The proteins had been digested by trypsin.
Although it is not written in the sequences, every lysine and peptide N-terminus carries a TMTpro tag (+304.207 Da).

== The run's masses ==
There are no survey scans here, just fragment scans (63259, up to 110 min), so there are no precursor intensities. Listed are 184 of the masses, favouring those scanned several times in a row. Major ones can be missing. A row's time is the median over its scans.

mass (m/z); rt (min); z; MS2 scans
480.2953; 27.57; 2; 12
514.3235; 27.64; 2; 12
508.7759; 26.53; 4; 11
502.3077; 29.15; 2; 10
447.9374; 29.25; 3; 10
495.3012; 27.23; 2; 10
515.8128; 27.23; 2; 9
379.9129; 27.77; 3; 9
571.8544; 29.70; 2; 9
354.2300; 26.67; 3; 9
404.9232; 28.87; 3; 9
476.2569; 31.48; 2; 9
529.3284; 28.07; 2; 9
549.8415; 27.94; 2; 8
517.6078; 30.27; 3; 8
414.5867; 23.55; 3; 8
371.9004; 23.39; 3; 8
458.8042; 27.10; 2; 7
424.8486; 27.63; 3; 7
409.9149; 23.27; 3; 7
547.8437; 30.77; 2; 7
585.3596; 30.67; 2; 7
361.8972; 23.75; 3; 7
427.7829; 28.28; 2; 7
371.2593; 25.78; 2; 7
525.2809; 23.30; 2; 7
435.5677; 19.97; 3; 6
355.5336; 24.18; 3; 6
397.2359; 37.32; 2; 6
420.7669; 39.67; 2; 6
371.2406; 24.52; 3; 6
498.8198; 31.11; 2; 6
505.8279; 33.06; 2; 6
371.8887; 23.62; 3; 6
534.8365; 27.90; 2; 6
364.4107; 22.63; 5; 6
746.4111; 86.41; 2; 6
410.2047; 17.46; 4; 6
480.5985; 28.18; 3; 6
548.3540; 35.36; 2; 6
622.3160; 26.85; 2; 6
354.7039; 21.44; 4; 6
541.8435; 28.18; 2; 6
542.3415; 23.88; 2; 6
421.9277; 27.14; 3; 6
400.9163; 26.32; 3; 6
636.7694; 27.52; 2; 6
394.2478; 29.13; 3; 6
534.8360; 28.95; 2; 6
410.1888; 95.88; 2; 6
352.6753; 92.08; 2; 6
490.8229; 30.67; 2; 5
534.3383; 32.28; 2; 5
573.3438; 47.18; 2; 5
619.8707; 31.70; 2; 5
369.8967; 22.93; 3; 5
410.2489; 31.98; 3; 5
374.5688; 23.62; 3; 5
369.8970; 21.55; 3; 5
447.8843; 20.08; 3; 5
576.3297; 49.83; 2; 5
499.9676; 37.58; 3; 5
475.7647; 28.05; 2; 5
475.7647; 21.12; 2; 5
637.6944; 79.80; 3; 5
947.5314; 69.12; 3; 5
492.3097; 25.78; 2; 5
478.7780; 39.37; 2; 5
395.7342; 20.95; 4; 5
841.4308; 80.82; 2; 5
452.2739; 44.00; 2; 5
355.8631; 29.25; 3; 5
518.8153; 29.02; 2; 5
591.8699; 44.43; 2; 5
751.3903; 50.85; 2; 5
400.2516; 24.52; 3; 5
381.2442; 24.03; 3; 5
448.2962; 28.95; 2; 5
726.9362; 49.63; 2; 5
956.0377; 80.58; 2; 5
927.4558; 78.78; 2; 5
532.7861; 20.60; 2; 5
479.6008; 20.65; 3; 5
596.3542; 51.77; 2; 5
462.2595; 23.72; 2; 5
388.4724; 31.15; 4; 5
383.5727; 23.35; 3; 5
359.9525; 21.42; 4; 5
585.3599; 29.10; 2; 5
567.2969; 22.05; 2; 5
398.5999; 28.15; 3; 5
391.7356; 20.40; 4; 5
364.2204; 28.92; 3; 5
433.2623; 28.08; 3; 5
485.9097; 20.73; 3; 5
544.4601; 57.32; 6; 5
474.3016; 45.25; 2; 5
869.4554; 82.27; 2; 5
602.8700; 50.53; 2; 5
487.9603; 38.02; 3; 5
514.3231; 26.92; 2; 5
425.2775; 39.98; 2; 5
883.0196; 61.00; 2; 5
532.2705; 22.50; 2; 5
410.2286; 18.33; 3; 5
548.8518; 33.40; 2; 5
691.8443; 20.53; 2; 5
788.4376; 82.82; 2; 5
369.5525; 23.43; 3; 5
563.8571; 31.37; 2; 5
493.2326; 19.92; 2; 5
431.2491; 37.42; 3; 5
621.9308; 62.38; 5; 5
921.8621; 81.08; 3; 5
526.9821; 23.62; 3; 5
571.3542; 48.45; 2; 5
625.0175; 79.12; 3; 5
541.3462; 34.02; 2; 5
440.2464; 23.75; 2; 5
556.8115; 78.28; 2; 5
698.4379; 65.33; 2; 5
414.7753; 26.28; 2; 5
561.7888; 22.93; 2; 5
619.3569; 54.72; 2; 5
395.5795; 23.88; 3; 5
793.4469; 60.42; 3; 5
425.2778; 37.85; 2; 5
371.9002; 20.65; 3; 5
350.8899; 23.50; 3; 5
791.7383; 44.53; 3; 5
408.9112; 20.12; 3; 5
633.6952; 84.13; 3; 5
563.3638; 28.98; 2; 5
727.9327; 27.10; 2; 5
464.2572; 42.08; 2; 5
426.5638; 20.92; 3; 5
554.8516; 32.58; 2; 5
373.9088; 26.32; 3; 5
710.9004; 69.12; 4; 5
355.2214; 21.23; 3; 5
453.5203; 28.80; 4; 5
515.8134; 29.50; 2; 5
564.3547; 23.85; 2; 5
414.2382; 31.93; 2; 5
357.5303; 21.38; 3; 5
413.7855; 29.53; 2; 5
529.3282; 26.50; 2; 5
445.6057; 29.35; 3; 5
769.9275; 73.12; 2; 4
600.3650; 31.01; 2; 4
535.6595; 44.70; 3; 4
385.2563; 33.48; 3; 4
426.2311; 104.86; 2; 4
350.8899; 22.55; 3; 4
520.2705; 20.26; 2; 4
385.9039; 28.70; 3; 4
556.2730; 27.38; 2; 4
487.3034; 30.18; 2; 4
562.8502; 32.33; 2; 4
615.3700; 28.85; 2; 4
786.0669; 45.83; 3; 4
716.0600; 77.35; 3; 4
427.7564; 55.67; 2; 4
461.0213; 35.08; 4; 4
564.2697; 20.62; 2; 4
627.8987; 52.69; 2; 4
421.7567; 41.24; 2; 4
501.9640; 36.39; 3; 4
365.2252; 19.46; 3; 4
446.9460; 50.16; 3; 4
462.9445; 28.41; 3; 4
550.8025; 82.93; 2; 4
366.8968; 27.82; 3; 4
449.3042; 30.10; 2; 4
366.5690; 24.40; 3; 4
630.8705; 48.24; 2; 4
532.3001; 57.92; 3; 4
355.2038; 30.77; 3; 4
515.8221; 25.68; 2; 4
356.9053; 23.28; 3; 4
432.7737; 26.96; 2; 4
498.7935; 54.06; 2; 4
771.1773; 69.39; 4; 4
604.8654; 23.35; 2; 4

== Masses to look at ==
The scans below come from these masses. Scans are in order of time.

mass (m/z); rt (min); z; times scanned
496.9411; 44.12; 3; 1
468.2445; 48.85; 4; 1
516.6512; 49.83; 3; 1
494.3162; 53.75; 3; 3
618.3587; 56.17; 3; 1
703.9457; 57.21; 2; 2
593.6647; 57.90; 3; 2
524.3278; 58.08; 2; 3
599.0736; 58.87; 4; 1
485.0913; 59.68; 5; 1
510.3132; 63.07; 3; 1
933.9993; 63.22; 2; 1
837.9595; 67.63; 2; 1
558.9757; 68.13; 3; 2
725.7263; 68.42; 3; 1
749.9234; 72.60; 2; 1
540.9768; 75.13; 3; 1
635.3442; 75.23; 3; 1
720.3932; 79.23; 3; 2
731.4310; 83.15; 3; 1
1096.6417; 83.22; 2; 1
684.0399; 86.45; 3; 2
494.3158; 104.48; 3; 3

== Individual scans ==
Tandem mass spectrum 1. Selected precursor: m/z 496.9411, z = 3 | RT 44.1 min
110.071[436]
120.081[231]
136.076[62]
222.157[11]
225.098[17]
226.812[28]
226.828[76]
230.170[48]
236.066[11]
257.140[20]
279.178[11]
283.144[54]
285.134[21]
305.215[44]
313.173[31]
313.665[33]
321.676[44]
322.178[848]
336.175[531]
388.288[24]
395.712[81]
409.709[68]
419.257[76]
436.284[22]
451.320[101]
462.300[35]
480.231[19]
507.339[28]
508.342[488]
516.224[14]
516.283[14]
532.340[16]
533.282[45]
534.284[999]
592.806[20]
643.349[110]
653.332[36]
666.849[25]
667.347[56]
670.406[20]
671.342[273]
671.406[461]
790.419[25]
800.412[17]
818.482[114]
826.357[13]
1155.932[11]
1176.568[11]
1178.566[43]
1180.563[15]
Peaks accounted for: {"y1 +K": 451.320, "y2 +G": 508.342, "y3 +Y": 671.406, "b1 +N": 419.257, "b2 +D": 534.284, "b3 +H": 671.342, "b3^2": 336.175, "b4^2 +F": 409.709, "b3-18": 653.332, "a3": 643.349, "int. HF-28": 257.140, "int. HF": 285.134, "immonium H": 110.071, "immonium F": 120.081, "immonium Y": 136.076, "intact tag": 305.215}
Candidate: NDHFYGK
Estimated probability: 0.99

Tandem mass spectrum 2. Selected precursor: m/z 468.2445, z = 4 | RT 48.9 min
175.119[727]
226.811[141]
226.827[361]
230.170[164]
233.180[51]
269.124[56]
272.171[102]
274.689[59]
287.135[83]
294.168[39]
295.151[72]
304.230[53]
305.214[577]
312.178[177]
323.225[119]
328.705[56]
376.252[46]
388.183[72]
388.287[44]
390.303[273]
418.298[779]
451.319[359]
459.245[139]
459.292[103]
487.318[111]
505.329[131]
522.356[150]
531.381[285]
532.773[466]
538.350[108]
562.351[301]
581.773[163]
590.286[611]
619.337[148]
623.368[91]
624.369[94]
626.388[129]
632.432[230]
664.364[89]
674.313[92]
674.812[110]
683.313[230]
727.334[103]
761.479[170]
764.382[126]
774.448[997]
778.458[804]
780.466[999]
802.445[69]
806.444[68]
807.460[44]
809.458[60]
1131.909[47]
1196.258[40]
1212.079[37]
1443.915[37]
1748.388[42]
Peaks accounted for: {"y1 +R": 175.119, "y2 +H": 312.178, "y3 +F": 459.245, "y6 +GTF": 764.382, "y9^2 +SGR": 532.773, "y10^2 +D": 590.286, "y12^2 +GE": 683.313, "b1 +L": 418.298, "b2 +S": 505.329, "b3 +G": 562.351, "y2-18": 294.168, "y2-17": 295.151, "y10-17^2": 581.773, "y12-18^2": 674.313, "b2-18": 487.318, "a1": 390.303, "intact tag": 305.214, "y12-18^2+i": 674.812}
Candidate: LSGEDSGRGTFFHR
Estimated probability: 0.99

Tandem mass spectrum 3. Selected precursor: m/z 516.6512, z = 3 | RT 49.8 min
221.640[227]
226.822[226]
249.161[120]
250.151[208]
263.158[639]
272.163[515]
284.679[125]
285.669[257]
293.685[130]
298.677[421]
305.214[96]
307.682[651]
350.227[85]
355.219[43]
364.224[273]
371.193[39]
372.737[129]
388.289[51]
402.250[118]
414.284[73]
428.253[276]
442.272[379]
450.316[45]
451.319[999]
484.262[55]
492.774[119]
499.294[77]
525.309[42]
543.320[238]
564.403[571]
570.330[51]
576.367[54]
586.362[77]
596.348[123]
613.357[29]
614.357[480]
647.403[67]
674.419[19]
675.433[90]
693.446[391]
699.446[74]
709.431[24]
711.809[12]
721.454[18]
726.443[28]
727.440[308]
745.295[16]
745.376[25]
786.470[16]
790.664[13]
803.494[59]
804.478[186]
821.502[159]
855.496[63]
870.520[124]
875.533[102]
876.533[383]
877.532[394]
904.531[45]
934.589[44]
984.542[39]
Peaks accounted for: {"y1 +K": 451.319, "y2 +I": 564.403, "y3 +E": 693.446, "y4 +Q": 821.502, "y5 +L": 934.589, "b1 +H": 442.272, "b1^2": 221.640, "b2 +T": 543.320, "b2^2": 272.163, "b3 +A": 614.357, "b3^2": 307.682, "b4 +L": 727.440, "b4^2": 364.224, "b5 +Q": 855.496, "b5^2": 428.253, "b6 +E": 984.542, "b6^2": 492.774, "y3-18": 675.433, "y4-18": 803.494, "y4-17": 804.478, "y4-18^2": 402.250, "b2-18": 525.309, "b2-18^2": 263.158, "b3-18": 596.348, "b3-18^2": 298.677, "b4-18": 709.431, "b4-18^2": 355.219, "b6-17^2": 484.262, "a3": 586.362, "a4": 699.446, "int. LQE": 371.193, "intact tag": 305.214}
Candidate: HTALQEIK
Estimated probability: 0.99

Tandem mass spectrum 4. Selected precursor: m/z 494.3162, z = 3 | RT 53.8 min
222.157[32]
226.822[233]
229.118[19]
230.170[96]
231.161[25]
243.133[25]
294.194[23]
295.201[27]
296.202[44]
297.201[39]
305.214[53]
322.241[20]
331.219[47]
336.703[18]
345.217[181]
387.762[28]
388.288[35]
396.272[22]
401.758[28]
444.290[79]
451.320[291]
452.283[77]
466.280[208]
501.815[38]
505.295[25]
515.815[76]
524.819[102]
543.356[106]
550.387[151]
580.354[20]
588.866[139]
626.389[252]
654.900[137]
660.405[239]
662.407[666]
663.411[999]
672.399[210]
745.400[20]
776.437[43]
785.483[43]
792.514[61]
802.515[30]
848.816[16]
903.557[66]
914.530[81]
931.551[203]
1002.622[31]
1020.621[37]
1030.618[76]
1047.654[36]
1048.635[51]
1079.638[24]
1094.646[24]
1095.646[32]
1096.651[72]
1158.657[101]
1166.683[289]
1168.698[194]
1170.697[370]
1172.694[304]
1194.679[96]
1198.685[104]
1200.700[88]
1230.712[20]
Peaks accounted for: {"y1 +K": 451.320, "y2 +V": 550.387, "y4 +IE": 792.514, "y6 +VE": 1020.621, "b1^2 +R": 231.161, "b3^2 +VE": 345.217, "b4 +I": 802.515, "b4^2": 401.758, "b5 +E": 931.551, "b5^2": 466.280, "b6 +V": 1030.618, "b6^2": 515.815, "y3-17": 662.407, "y6-18": 1002.622, "y6-18^2": 501.815, "b2-17": 543.356, "b3-17": 672.399, "b3-17^2": 336.703, "b4-17": 785.483, "b5-17": 914.530, "a5": 903.557, "intact tag": 305.214}
Candidate: RVEIEVK
Estimated probability: 0.65
Other contenders: another sequence or form (prob. 0.35)

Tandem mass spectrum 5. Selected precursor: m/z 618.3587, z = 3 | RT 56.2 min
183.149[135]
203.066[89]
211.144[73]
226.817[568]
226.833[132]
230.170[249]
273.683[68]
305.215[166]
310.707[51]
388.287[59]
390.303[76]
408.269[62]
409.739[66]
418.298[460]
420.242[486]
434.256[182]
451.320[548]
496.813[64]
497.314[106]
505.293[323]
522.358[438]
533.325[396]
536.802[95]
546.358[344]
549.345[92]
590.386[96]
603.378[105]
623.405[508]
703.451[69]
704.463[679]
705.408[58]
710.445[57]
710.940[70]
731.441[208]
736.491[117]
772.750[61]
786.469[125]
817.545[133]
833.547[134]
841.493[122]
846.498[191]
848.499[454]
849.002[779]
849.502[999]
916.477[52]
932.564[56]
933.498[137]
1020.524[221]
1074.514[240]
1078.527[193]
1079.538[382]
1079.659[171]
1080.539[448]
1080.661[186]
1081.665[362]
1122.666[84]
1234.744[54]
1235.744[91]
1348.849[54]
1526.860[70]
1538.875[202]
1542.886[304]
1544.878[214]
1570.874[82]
Peaks accounted for: {"y1 +K": 451.320, "y2 +A": 522.358, "y3 +T": 623.405, "y4 +L": 736.491, "y5 +P": 833.547, "b1 +I": 418.298, "b2 +Q": 546.358, "b3 +G": 603.378, "b4 +Q": 731.441, "b6 +SD": 933.498, "b7 +S": 1020.524, "y5-18^2": 408.269, "b6-17": 916.477, "a1": 390.303, "intact tag": 305.215}
Candidate: IQGQSDSPLTAK
Estimated probability: 0.99

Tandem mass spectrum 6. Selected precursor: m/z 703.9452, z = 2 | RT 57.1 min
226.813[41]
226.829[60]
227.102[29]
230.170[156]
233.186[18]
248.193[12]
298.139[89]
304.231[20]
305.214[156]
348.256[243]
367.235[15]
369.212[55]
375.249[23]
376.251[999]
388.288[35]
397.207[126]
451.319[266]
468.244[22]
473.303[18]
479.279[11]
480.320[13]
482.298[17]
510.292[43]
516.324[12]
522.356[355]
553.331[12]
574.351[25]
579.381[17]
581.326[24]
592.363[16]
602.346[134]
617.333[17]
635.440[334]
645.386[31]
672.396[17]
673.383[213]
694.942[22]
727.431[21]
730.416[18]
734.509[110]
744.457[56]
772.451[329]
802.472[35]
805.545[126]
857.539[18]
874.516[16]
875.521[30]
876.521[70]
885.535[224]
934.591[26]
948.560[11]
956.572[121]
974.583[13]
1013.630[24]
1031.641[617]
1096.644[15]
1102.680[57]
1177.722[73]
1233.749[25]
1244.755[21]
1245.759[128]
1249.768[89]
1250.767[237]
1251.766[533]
Peaks accounted for: {"y1 +K": 451.319, "y2 +A": 522.356, "y3 +I": 635.440, "y4 +V": 734.509, "y5 +A": 805.545, "y6 +E": 934.591, "y7 +P": 1031.641, "y7^2": 516.324, "b1 +A": 376.251, "b2 +P": 473.303, "b3 +E": 602.346, "b4 +A": 673.383, "b5 +V": 772.451, "b6 +I": 885.535, "b7 +A": 956.572, "y7-18": 1013.630, "a1": 348.256, "a3": 574.351, "a4": 645.386, "a5": 744.457, "a6": 857.539, "precursor-18^2": 694.942, "int. PE": 227.102, "int. PEA": 298.139, "int. PEAV": 397.207, "int. PEAVI": 510.292, "int. PEAVIA": 581.326, "intact tag": 305.214}
Candidate: APEAVIAK
Estimated probability: 0.99

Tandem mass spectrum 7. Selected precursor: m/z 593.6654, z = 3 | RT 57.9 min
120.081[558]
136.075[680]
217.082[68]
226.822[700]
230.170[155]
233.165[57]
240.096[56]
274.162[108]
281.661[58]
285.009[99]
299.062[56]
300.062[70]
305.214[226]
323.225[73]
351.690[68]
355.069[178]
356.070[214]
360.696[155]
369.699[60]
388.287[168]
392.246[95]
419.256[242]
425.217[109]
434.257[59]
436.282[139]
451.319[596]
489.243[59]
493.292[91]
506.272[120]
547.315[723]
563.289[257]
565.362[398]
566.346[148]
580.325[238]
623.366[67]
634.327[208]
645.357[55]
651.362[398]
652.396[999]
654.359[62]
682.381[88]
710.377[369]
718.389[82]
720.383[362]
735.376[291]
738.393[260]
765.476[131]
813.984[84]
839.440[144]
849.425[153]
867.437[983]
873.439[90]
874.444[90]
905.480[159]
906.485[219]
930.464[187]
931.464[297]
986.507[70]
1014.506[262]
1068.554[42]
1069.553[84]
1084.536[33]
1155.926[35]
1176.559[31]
Peaks accounted for: {"y1 +K": 451.319, "y2 +N": 565.362, "y3 +S": 652.396, "y4 +I": 765.476, "b1 +S": 392.246, "b2 +T": 493.292, "b3 +S": 580.325, "b4 +A": 651.362, "b5 +S": 738.393, "b6 +E": 867.437, "b7 +F": 1014.506, "b5-18": 720.383, "b6-18": 849.425, "a4": 623.366, "a6": 839.440, "a7": 986.507, "int. SE": 217.082, "immonium F": 120.081, "intact tag": 305.214}
Candidate: STSASEFISNK
Estimated probability: 0.99
Probably co-isolated: NQYYGITAGPAYR (3+, m/z 593.31): y4 506.272, b2 547.315, y5 563.289, y6 634.327, b3 710.377, y7 735.376, b4 873.439, y9 905.480, b5 930.464

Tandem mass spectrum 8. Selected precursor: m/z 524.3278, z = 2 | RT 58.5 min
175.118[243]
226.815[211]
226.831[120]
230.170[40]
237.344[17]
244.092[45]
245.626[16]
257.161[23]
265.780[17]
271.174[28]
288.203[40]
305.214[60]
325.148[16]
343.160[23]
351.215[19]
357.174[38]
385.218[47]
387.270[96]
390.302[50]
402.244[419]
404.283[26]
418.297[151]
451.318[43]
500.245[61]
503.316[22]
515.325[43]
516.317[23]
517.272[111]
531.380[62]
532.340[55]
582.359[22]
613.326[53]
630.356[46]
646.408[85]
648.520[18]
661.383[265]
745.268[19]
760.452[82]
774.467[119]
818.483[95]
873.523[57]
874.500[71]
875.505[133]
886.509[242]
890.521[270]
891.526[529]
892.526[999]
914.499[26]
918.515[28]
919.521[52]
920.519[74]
Peaks accounted for: {"y1 +R": 175.118, "y4 +AGV": 402.244, "y5 +D": 517.272, "y6 +I": 630.356, "b1 +L": 418.297, "b2 +I": 531.380, "b3 +D": 646.408, "b5 +AG": 774.467, "b6 +V": 873.523, "y2-17": 257.161, "y4-17": 385.218, "y5-17": 500.245, "y6-17": 613.326, "a1": 390.302, "precursor-18^2": 515.325, "int. DAG": 244.092, "int. DAGV": 343.160, "int. IDAG": 357.174, "intact tag": 305.214}
Candidate: LIDAGVR
Estimated probability: 0.80
Other contenders: LLDAGVR (prob. 0.15)
These differ only by I and L, which have the same mass.

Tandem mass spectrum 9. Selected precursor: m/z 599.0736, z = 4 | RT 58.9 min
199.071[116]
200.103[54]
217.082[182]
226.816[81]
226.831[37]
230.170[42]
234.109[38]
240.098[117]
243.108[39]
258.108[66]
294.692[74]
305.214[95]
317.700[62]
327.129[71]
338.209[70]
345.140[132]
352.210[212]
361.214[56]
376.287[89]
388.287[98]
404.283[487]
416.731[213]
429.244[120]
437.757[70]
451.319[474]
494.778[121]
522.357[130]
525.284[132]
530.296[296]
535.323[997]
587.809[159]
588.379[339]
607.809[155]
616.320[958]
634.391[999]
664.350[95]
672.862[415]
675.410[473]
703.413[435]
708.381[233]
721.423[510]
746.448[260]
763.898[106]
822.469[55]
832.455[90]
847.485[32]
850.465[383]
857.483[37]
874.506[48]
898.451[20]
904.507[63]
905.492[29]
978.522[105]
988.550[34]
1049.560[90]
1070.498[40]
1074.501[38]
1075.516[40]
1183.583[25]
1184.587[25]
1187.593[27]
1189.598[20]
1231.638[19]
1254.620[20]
Peaks accounted for: {"y1 +K": 451.319, "y2 +H": 588.379, "y2^2": 294.692, "y3 +S": 675.410, "y3^2": 338.209, "y4 +A": 746.448, "y5 +Q": 874.506, "y5^2": 437.757, "y6 +N": 988.550, "y6^2": 494.778, "y7^2 +A": 530.296, "y8^2 +D": 587.809, "y9 +G": 1231.638, "y9^2": 616.320, "y10^2 +L": 672.862, "y11^2 +A": 708.381, "b1 +V": 404.283, "b2 +M": 535.323, "b3 +V": 634.391, "b4 +S": 721.423, "b5 +E": 850.465, "b6 +Q": 978.522, "b7 +A": 1049.560, "y5-17": 857.483, "y5-17^2": 429.244, "y9-17^2": 607.809, "y10-17^2": 664.350, "y12-17^2": 763.898, "b4-18": 703.413, "b5-18": 832.455, "a1": 376.287, "a5": 822.469, "int. SE-18": 199.071, "int. QA": 200.103, "int. SE": 217.082, "int. EQ-18": 240.098, "int. NQ": 243.108, "int. EQ": 258.108, "int. SEQ-18": 327.129, "int. SEQ": 345.140, "intact tag": 305.214}
Candidate: VMVSEQALGDANQASHK
Estimated probability: 0.99

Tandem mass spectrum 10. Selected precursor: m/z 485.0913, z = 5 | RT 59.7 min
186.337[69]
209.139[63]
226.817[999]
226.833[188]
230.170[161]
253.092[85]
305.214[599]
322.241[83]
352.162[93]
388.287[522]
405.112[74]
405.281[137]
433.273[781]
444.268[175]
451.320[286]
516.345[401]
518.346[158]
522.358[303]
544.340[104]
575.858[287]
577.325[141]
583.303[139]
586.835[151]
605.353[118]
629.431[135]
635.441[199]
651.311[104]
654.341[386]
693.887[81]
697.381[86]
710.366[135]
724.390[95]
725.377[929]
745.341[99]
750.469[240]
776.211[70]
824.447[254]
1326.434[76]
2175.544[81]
Peaks accounted for: {"y1 +K": 451.320, "y2 +A": 522.358, "y3 +I": 635.441, "y4 +D": 750.469, "y5^2 +H": 444.268, "y8^2 +ADV": 586.835, "y10^2 +DV": 693.887, "b1 +Q": 433.273, "b4^2 +LGK": 518.346, "b5^2 +D": 575.858, "a1": 405.281, "int. DVH": 352.162, "intact tag": 305.214}
Candidate: QLGKDVADVHDIAK
Estimated probability: 0.99

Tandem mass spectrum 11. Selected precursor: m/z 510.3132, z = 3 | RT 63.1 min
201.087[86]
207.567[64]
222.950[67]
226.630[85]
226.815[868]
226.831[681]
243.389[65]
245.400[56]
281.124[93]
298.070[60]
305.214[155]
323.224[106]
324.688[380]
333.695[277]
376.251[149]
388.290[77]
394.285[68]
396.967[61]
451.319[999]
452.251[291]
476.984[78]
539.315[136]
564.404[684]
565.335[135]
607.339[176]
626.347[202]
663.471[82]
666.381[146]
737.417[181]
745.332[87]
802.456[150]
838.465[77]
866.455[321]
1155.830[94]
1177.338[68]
Peaks accounted for: {"y1 +K": 451.319, "y2 +I": 564.404, "y3 +V": 663.471, "b1 +M(+15.99)": 452.251, "b2 +I": 565.335, "b3 +T": 666.381, "b4 +A": 737.417, "b5 +E": 866.455, "a5": 838.465, "intact tag": 305.214}
Candidate: M(+15.99)ITAEVIK
Estimated probability: 0.99

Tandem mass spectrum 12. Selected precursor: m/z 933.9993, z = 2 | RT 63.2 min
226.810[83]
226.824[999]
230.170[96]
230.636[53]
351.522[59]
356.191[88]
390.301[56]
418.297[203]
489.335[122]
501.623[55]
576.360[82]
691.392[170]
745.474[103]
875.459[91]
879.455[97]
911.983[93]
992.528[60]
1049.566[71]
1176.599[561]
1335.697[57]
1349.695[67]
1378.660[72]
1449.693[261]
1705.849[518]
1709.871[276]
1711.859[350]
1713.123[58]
Peaks accounted for: {"y9": 875.459, "y12 +GMI": 1176.599, "y14 +SD": 1378.660, "y15 +A": 1449.693, "b1 +L": 418.297, "b2 +A": 489.335, "b3 +S": 576.360, "b4 +D": 691.392, "b6 +GM": 879.455, "b7 +I": 992.528, "b8 +G": 1049.566, "y3-17": 356.191, "a1": 390.301}
Candidate: LASDGMIGVGTTSPTR
Estimated probability: 0.90

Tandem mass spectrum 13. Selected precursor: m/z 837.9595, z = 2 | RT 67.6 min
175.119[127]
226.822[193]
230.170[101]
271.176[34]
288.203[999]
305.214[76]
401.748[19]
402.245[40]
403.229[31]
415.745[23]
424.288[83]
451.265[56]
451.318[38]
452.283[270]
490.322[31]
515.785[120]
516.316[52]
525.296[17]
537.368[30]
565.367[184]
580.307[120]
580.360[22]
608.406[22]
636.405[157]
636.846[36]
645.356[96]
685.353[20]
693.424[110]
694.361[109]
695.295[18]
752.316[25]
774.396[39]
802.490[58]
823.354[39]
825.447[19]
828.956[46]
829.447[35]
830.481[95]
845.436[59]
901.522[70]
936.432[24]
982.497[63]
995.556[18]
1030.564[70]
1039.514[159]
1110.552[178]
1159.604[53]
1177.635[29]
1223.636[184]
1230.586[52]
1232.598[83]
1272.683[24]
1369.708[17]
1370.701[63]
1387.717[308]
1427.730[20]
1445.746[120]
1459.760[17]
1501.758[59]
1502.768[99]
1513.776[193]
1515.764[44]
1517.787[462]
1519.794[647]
Peaks accounted for: {"y1 +R": 175.119, "y2 +L": 288.203, "y3 +D": 403.229, "y4 +L": 516.316, "y5 +E": 645.356, "y6 +E": 774.396, "y7 +A": 845.436, "y8 +H": 982.497, "y9 +G": 1039.514, "y10 +A": 1110.552, "y11 +L": 1223.636, "b1 +F": 452.283, "b2 +L": 565.367, "b3 +A": 636.405, "b4 +G": 693.424, "b5 +H": 830.481, "b6 +A": 901.522, "b6^2": 451.265, "b7 +E": 1030.564, "b7^2": 515.785, "b8 +E": 1159.604, "b8^2": 580.307, "b9 +L": 1272.683, "b9^2": 636.846, "b10 +D": 1387.717, "b10^2": 694.361, "y2-17": 271.176, "b10-18": 1369.708, "b10-18^2": 685.353, "a1": 424.288, "a2": 537.368, "a3": 608.406, "a5": 802.490, "precursor-18^2": 828.956, "precursor-17^2": 829.447, "intact tag": 305.214}
Candidate: FLAGHAEELDLR
Estimated probability: 0.99

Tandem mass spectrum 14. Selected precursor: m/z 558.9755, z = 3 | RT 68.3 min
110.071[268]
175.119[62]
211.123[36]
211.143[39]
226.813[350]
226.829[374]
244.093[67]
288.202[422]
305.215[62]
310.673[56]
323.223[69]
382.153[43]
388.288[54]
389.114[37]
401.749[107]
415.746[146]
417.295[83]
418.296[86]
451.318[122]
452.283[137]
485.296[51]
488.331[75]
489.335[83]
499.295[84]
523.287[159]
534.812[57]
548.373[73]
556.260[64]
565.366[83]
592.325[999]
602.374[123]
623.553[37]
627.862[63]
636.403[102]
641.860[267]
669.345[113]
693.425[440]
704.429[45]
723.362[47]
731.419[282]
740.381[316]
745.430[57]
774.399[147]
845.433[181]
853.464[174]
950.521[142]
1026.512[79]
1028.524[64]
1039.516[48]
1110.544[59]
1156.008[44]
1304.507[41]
Same neutral mass as scan 13, in a different charge state. Recurring here: scan 13's b3, b4, y1, y2, y6, y7, y9 and y10.
Peaks accounted for: {"y1 +R": 175.119, "y2 +L": 288.202, "y6": 774.399, "y7 +A": 845.433, "y9 +GH": 1039.516, "y10 +A": 1110.544, "b1 +F": 452.283, "b2 +L": 565.366, "b3 +A": 636.403, "b4 +G": 693.425, "b5^2 +H": 415.746, "immonium H": 110.071, "intact tag": 305.215}
Candidate: FLAGHAEELDLR
Estimated probability: 0.99

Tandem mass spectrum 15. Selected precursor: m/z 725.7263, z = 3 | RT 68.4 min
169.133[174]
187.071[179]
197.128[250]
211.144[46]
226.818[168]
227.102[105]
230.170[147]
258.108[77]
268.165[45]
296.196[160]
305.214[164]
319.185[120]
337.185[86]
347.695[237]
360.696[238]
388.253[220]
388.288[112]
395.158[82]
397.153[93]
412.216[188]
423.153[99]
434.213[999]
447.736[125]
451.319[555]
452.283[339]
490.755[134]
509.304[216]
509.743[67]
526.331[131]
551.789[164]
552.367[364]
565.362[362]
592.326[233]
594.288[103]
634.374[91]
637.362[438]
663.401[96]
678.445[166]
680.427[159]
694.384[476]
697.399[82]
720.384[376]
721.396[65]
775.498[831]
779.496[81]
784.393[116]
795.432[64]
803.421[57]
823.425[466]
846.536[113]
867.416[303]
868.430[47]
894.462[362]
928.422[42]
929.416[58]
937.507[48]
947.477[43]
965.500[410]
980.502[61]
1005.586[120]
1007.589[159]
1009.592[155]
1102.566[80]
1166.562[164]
Peaks accounted for: {"y1 +K": 451.319, "y2 +N": 565.362, "y3 +L": 678.445, "y4 +P": 775.498, "y4^2": 388.253, "y5 +A": 846.536, "y6 +Y": 1009.592, "b3 +SAE": 592.326, "b4 +Q": 720.384, "b5 +M(+15.99)": 867.416, "b6 +L": 980.502, "b8 +AD": 1166.562, "b5-64": 803.421, "b8-64": 1102.566, "intact tag": 305.214}
Candidate: SAEQM(+15.99)LADYAPLNK
Estimated probability: 0.99

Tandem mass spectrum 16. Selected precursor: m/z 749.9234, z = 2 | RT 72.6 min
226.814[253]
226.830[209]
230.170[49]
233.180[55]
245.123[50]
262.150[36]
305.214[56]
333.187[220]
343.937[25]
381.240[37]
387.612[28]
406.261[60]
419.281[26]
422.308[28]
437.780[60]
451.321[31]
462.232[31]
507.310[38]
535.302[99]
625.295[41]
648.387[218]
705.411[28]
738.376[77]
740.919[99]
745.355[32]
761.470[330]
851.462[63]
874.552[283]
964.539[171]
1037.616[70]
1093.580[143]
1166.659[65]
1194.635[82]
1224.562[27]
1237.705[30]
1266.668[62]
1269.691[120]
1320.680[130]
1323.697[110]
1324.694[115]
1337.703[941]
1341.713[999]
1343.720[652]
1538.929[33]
Peaks accounted for: {"y2 +SR": 262.150, "y3 +A": 333.187, "y4 +E": 462.232, "y5 +Y": 625.295, "y6 +L": 738.376, "y7 +L": 851.462, "y8 +L": 964.539, "y9 +E": 1093.580, "b1 +T": 406.261, "b2 +E": 535.302, "b3 +L": 648.387, "b4 +L": 761.470, "b5 +L": 874.552, "b6 +Y": 1037.616, "b7 +E": 1166.659, "b8 +A": 1237.705, "y2-17": 245.123, "a2": 507.310, "precursor-18^2": 740.919, "intact tag": 305.214}
Candidate: TELLLYEASR
Estimated probability: 0.99

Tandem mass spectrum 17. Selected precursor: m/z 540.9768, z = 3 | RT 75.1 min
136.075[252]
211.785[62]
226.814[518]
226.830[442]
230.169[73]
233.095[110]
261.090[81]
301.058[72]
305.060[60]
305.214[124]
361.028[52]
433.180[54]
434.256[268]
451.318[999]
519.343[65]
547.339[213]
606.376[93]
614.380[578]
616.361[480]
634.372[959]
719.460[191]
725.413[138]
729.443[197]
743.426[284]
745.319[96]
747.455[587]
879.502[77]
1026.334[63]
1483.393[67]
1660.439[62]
Peaks accounted for: {"y1 +K": 451.318, "y2 +Y": 614.380, "y3 +E": 743.426, "b1 +E": 434.256, "b2 +L": 547.339, "b3 +S": 634.372, "b4 +L": 747.455, "y3-18": 725.413, "b3-18": 616.361, "b4-18": 729.443, "a2": 519.343, "a3": 606.376, "a4": 719.460, "int. ME-28": 233.095, "int. ME": 261.090, "immonium Y": 136.075, "intact tag": 305.214}
Candidate: ELSLMEYK
Estimated probability: 0.99

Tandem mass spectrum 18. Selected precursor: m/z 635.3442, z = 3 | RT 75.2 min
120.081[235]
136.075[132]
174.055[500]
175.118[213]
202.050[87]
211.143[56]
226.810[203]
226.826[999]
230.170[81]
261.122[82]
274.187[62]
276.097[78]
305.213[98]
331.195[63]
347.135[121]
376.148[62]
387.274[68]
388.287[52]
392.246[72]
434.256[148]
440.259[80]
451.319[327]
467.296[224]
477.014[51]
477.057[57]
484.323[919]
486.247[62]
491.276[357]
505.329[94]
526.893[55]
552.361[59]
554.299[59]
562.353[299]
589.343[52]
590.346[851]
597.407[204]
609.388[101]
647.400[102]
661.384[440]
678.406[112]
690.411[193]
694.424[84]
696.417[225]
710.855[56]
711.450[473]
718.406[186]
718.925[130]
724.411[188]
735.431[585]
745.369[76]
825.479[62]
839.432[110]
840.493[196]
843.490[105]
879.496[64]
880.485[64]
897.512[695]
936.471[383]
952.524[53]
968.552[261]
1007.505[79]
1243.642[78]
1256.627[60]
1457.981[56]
Peaks accounted for: {"y1 +K": 451.319, "y8": 1243.642, "b1 +S": 392.246, "b3 +TP": 590.346, "b4 +A": 661.384, "b5 +G": 718.406, "a3": 562.353, "a5": 690.411, "immonium Y": 136.075, "intact tag": 305.213}
Candidate: STPAGGM(+15.99)YRDPK
Estimated probability: 0.40
Other contenders: another sequence or form (prob. 0.60)

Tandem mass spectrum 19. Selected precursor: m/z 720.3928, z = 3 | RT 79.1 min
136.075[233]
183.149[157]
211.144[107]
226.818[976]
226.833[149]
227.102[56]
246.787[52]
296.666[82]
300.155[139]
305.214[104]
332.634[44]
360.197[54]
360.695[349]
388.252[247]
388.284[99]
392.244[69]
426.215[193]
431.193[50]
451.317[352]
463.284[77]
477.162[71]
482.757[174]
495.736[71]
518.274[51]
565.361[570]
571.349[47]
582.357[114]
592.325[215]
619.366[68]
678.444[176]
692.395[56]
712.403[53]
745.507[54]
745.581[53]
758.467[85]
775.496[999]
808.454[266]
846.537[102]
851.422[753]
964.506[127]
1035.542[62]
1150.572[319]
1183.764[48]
Compared with scan 15, this peptide measures about 16.00 Da lighter. Shared peaks include scan 15's b3, y1, y2, y3, y4, y4^2 and y5. Moved by the same mass: scan 15's b5 to 851.422, b6 to 964.506, b8 to 1150.572.
Peaks accounted for: {"y1 +K": 451.317, "y2 +N": 565.361, "y3 +L": 678.444, "y4 +P": 775.496, "y4^2": 388.252, "y5 +A": 846.537, "b1 +S": 392.244, "b2 +A": 463.284, "b3 +E": 592.325, "b5 +QM": 851.422, "b6 +L": 964.506, "b7 +A": 1035.542, "b8 +D": 1150.572, "y4-17": 758.467, "int. PL-28": 183.149, "int. PL": 211.144, "int. LAD": 300.155, "int. MLAD": 431.193, "immonium Y": 136.075, "intact tag": 305.214}
Candidate: SAEQMLADYAPLNK
Estimated probability: 0.99

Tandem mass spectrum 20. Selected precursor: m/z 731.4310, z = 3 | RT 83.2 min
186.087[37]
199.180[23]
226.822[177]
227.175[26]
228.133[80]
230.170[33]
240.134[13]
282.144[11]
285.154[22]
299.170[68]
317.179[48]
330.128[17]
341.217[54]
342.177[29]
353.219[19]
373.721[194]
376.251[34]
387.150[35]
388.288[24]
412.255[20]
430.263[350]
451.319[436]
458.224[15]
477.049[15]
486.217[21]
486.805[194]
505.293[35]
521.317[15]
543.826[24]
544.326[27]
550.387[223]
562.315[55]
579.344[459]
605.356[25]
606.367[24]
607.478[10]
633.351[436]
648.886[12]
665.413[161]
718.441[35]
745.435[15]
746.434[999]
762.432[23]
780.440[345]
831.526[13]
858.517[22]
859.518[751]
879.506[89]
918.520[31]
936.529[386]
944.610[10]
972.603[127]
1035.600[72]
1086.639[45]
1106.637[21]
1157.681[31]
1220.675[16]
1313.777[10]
Peaks accounted for: {"y1 +K": 451.319, "y2 +V": 550.387, "y3 +D": 665.413, "y4 +D": 780.440, "y5 +V": 879.506, "y6 +G": 936.529, "y7 +V": 1035.600, "y8 +A": 1106.637, "y9 +N": 1220.675, "y13^3": 544.326, "b1 +A": 376.251, "b2 +E": 505.293, "b3 +G": 562.315, "b4 +A": 633.351, "b5 +L": 746.434, "b6 +L": 859.518, "b7 +I": 972.603, "b8 +N": 1086.639, "b9 +A": 1157.681, "b11 +VG": 1313.777, "y4-18": 762.432, "y6-18": 918.520, "a4": 605.356, "a5": 718.441, "a6": 831.526, "a7": 944.610, "int. NA": 186.087, "int. LL-28": 199.180, "int. LL": 227.175, "int. IN": 228.133, "int. NAV": 285.154, "int. INA": 299.170, "int. VDD": 330.128, "int. LIN": 341.217, "int. NAVG": 342.177, "int. GVDD": 387.150, "int. LINA": 412.255}
Candidate: AEGALLINAVGVDDVK
Estimated probability: 0.99

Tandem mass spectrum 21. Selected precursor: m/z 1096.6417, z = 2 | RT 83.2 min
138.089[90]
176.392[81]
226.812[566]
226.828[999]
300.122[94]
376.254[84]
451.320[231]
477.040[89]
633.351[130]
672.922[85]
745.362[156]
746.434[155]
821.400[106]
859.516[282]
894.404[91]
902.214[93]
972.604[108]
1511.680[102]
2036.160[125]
The same neutral mass as scan 20, at another charge and at about the same time. The peaks in common include that scan's b1, b4, b5, b6, b7 and y1.
Peaks accounted for: {"y1 +K": 451.320, "b1 +A": 376.254, "b4 +EGA": 633.351, "b5 +L": 746.434, "b6 +L": 859.516, "b7 +I": 972.604}
Candidate: AEGALLINAVGVDDVK
Estimated probability: 0.90

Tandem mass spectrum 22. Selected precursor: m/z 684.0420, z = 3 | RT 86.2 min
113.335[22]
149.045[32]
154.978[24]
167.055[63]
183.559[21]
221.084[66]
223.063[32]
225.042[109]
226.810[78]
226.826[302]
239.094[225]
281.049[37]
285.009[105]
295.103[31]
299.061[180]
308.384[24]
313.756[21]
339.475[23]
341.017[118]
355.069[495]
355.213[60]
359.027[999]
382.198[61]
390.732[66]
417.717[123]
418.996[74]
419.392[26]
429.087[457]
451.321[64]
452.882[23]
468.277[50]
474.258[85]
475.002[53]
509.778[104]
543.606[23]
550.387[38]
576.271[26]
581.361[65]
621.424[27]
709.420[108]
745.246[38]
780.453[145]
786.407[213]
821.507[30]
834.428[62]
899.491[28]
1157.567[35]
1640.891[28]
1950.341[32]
Peaks accounted for: {"y5": 576.271, "y7 +PL": 786.407, "y8 +L": 899.491, "y10 +EE": 1157.567, "b1 +Y": 468.277, "b2 +L": 581.361, "b3 +Q": 709.420, "b4 +A": 780.453}
Candidate: YLQALEELPLNEGTR
Estimated probability: 0.90

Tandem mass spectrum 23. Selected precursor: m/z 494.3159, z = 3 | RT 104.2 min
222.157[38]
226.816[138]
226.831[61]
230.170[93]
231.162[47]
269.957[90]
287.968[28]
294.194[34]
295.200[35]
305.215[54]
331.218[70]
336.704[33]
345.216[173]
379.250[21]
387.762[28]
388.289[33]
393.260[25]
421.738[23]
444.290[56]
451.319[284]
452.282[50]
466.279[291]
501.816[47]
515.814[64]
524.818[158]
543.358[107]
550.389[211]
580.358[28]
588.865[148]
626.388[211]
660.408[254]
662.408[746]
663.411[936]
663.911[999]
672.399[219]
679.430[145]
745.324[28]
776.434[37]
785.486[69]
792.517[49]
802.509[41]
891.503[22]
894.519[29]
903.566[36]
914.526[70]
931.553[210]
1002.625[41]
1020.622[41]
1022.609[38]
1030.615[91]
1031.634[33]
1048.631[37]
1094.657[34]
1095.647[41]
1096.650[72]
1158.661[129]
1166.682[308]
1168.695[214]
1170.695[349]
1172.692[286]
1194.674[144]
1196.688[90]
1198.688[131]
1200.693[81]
Peaks accounted for: {"y1 +K": 451.319, "y2 +V": 550.389, "y3 +E": 679.430, "y4 +I": 792.517, "y6 +VE": 1020.622, "b1^2 +R": 231.162, "b3^2 +VE": 345.216, "b4 +I": 802.509, "b5 +E": 931.553, "b5^2": 466.279, "b6 +V": 1030.615, "b6^2": 515.814, "y3-17": 662.408, "y5-18^2": 452.282, "y6-18^2": 501.816, "b2-17": 543.358, "b3-17": 672.399, "b3-17^2": 336.704, "b4-17": 785.486, "b5-17": 914.526, "a6": 1002.625, "intact tag": 305.215}
Candidate: RVEIEVK
Estimated probability: 0.70
Other contenders: another sequence or form (prob. 0.30)

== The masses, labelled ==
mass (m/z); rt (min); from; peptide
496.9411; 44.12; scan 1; NDHFYGK
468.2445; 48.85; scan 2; LSGEDSGRGTFFHR
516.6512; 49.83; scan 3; HTALQEIK
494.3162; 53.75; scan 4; RVEIEVK (uncertain)
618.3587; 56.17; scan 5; IQGQSDSPLTAK
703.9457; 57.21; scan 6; APEAVIAK
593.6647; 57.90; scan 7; STSASEFISNK
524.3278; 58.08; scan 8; LIDAGVR (I or L uncertain)
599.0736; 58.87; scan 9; VMVSEQALGDANQASHK
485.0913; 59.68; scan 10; QLGKDVADVHDIAK
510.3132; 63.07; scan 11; M(+15.99)ITAEVIK
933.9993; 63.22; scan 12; LASDGMIGVGTTSPTR
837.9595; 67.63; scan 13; FLAGHAEELDLR
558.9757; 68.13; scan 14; FLAGHAEELDLR
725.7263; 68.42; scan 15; SAEQM(+15.99)LADYAPLNK
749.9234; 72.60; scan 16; TELLLYEASR
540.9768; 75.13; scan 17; ELSLMEYK
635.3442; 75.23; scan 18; STPAGGM(+15.99)YRDPK (only a guess)
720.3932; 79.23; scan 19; SAEQMLADYAPLNK
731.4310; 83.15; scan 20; AEGALLINAVGVDDVK
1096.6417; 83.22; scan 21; AEGALLINAVGVDDVK
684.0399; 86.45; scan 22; YLQALEELPLNEGTR
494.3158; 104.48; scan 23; RVEIEVK (uncertain)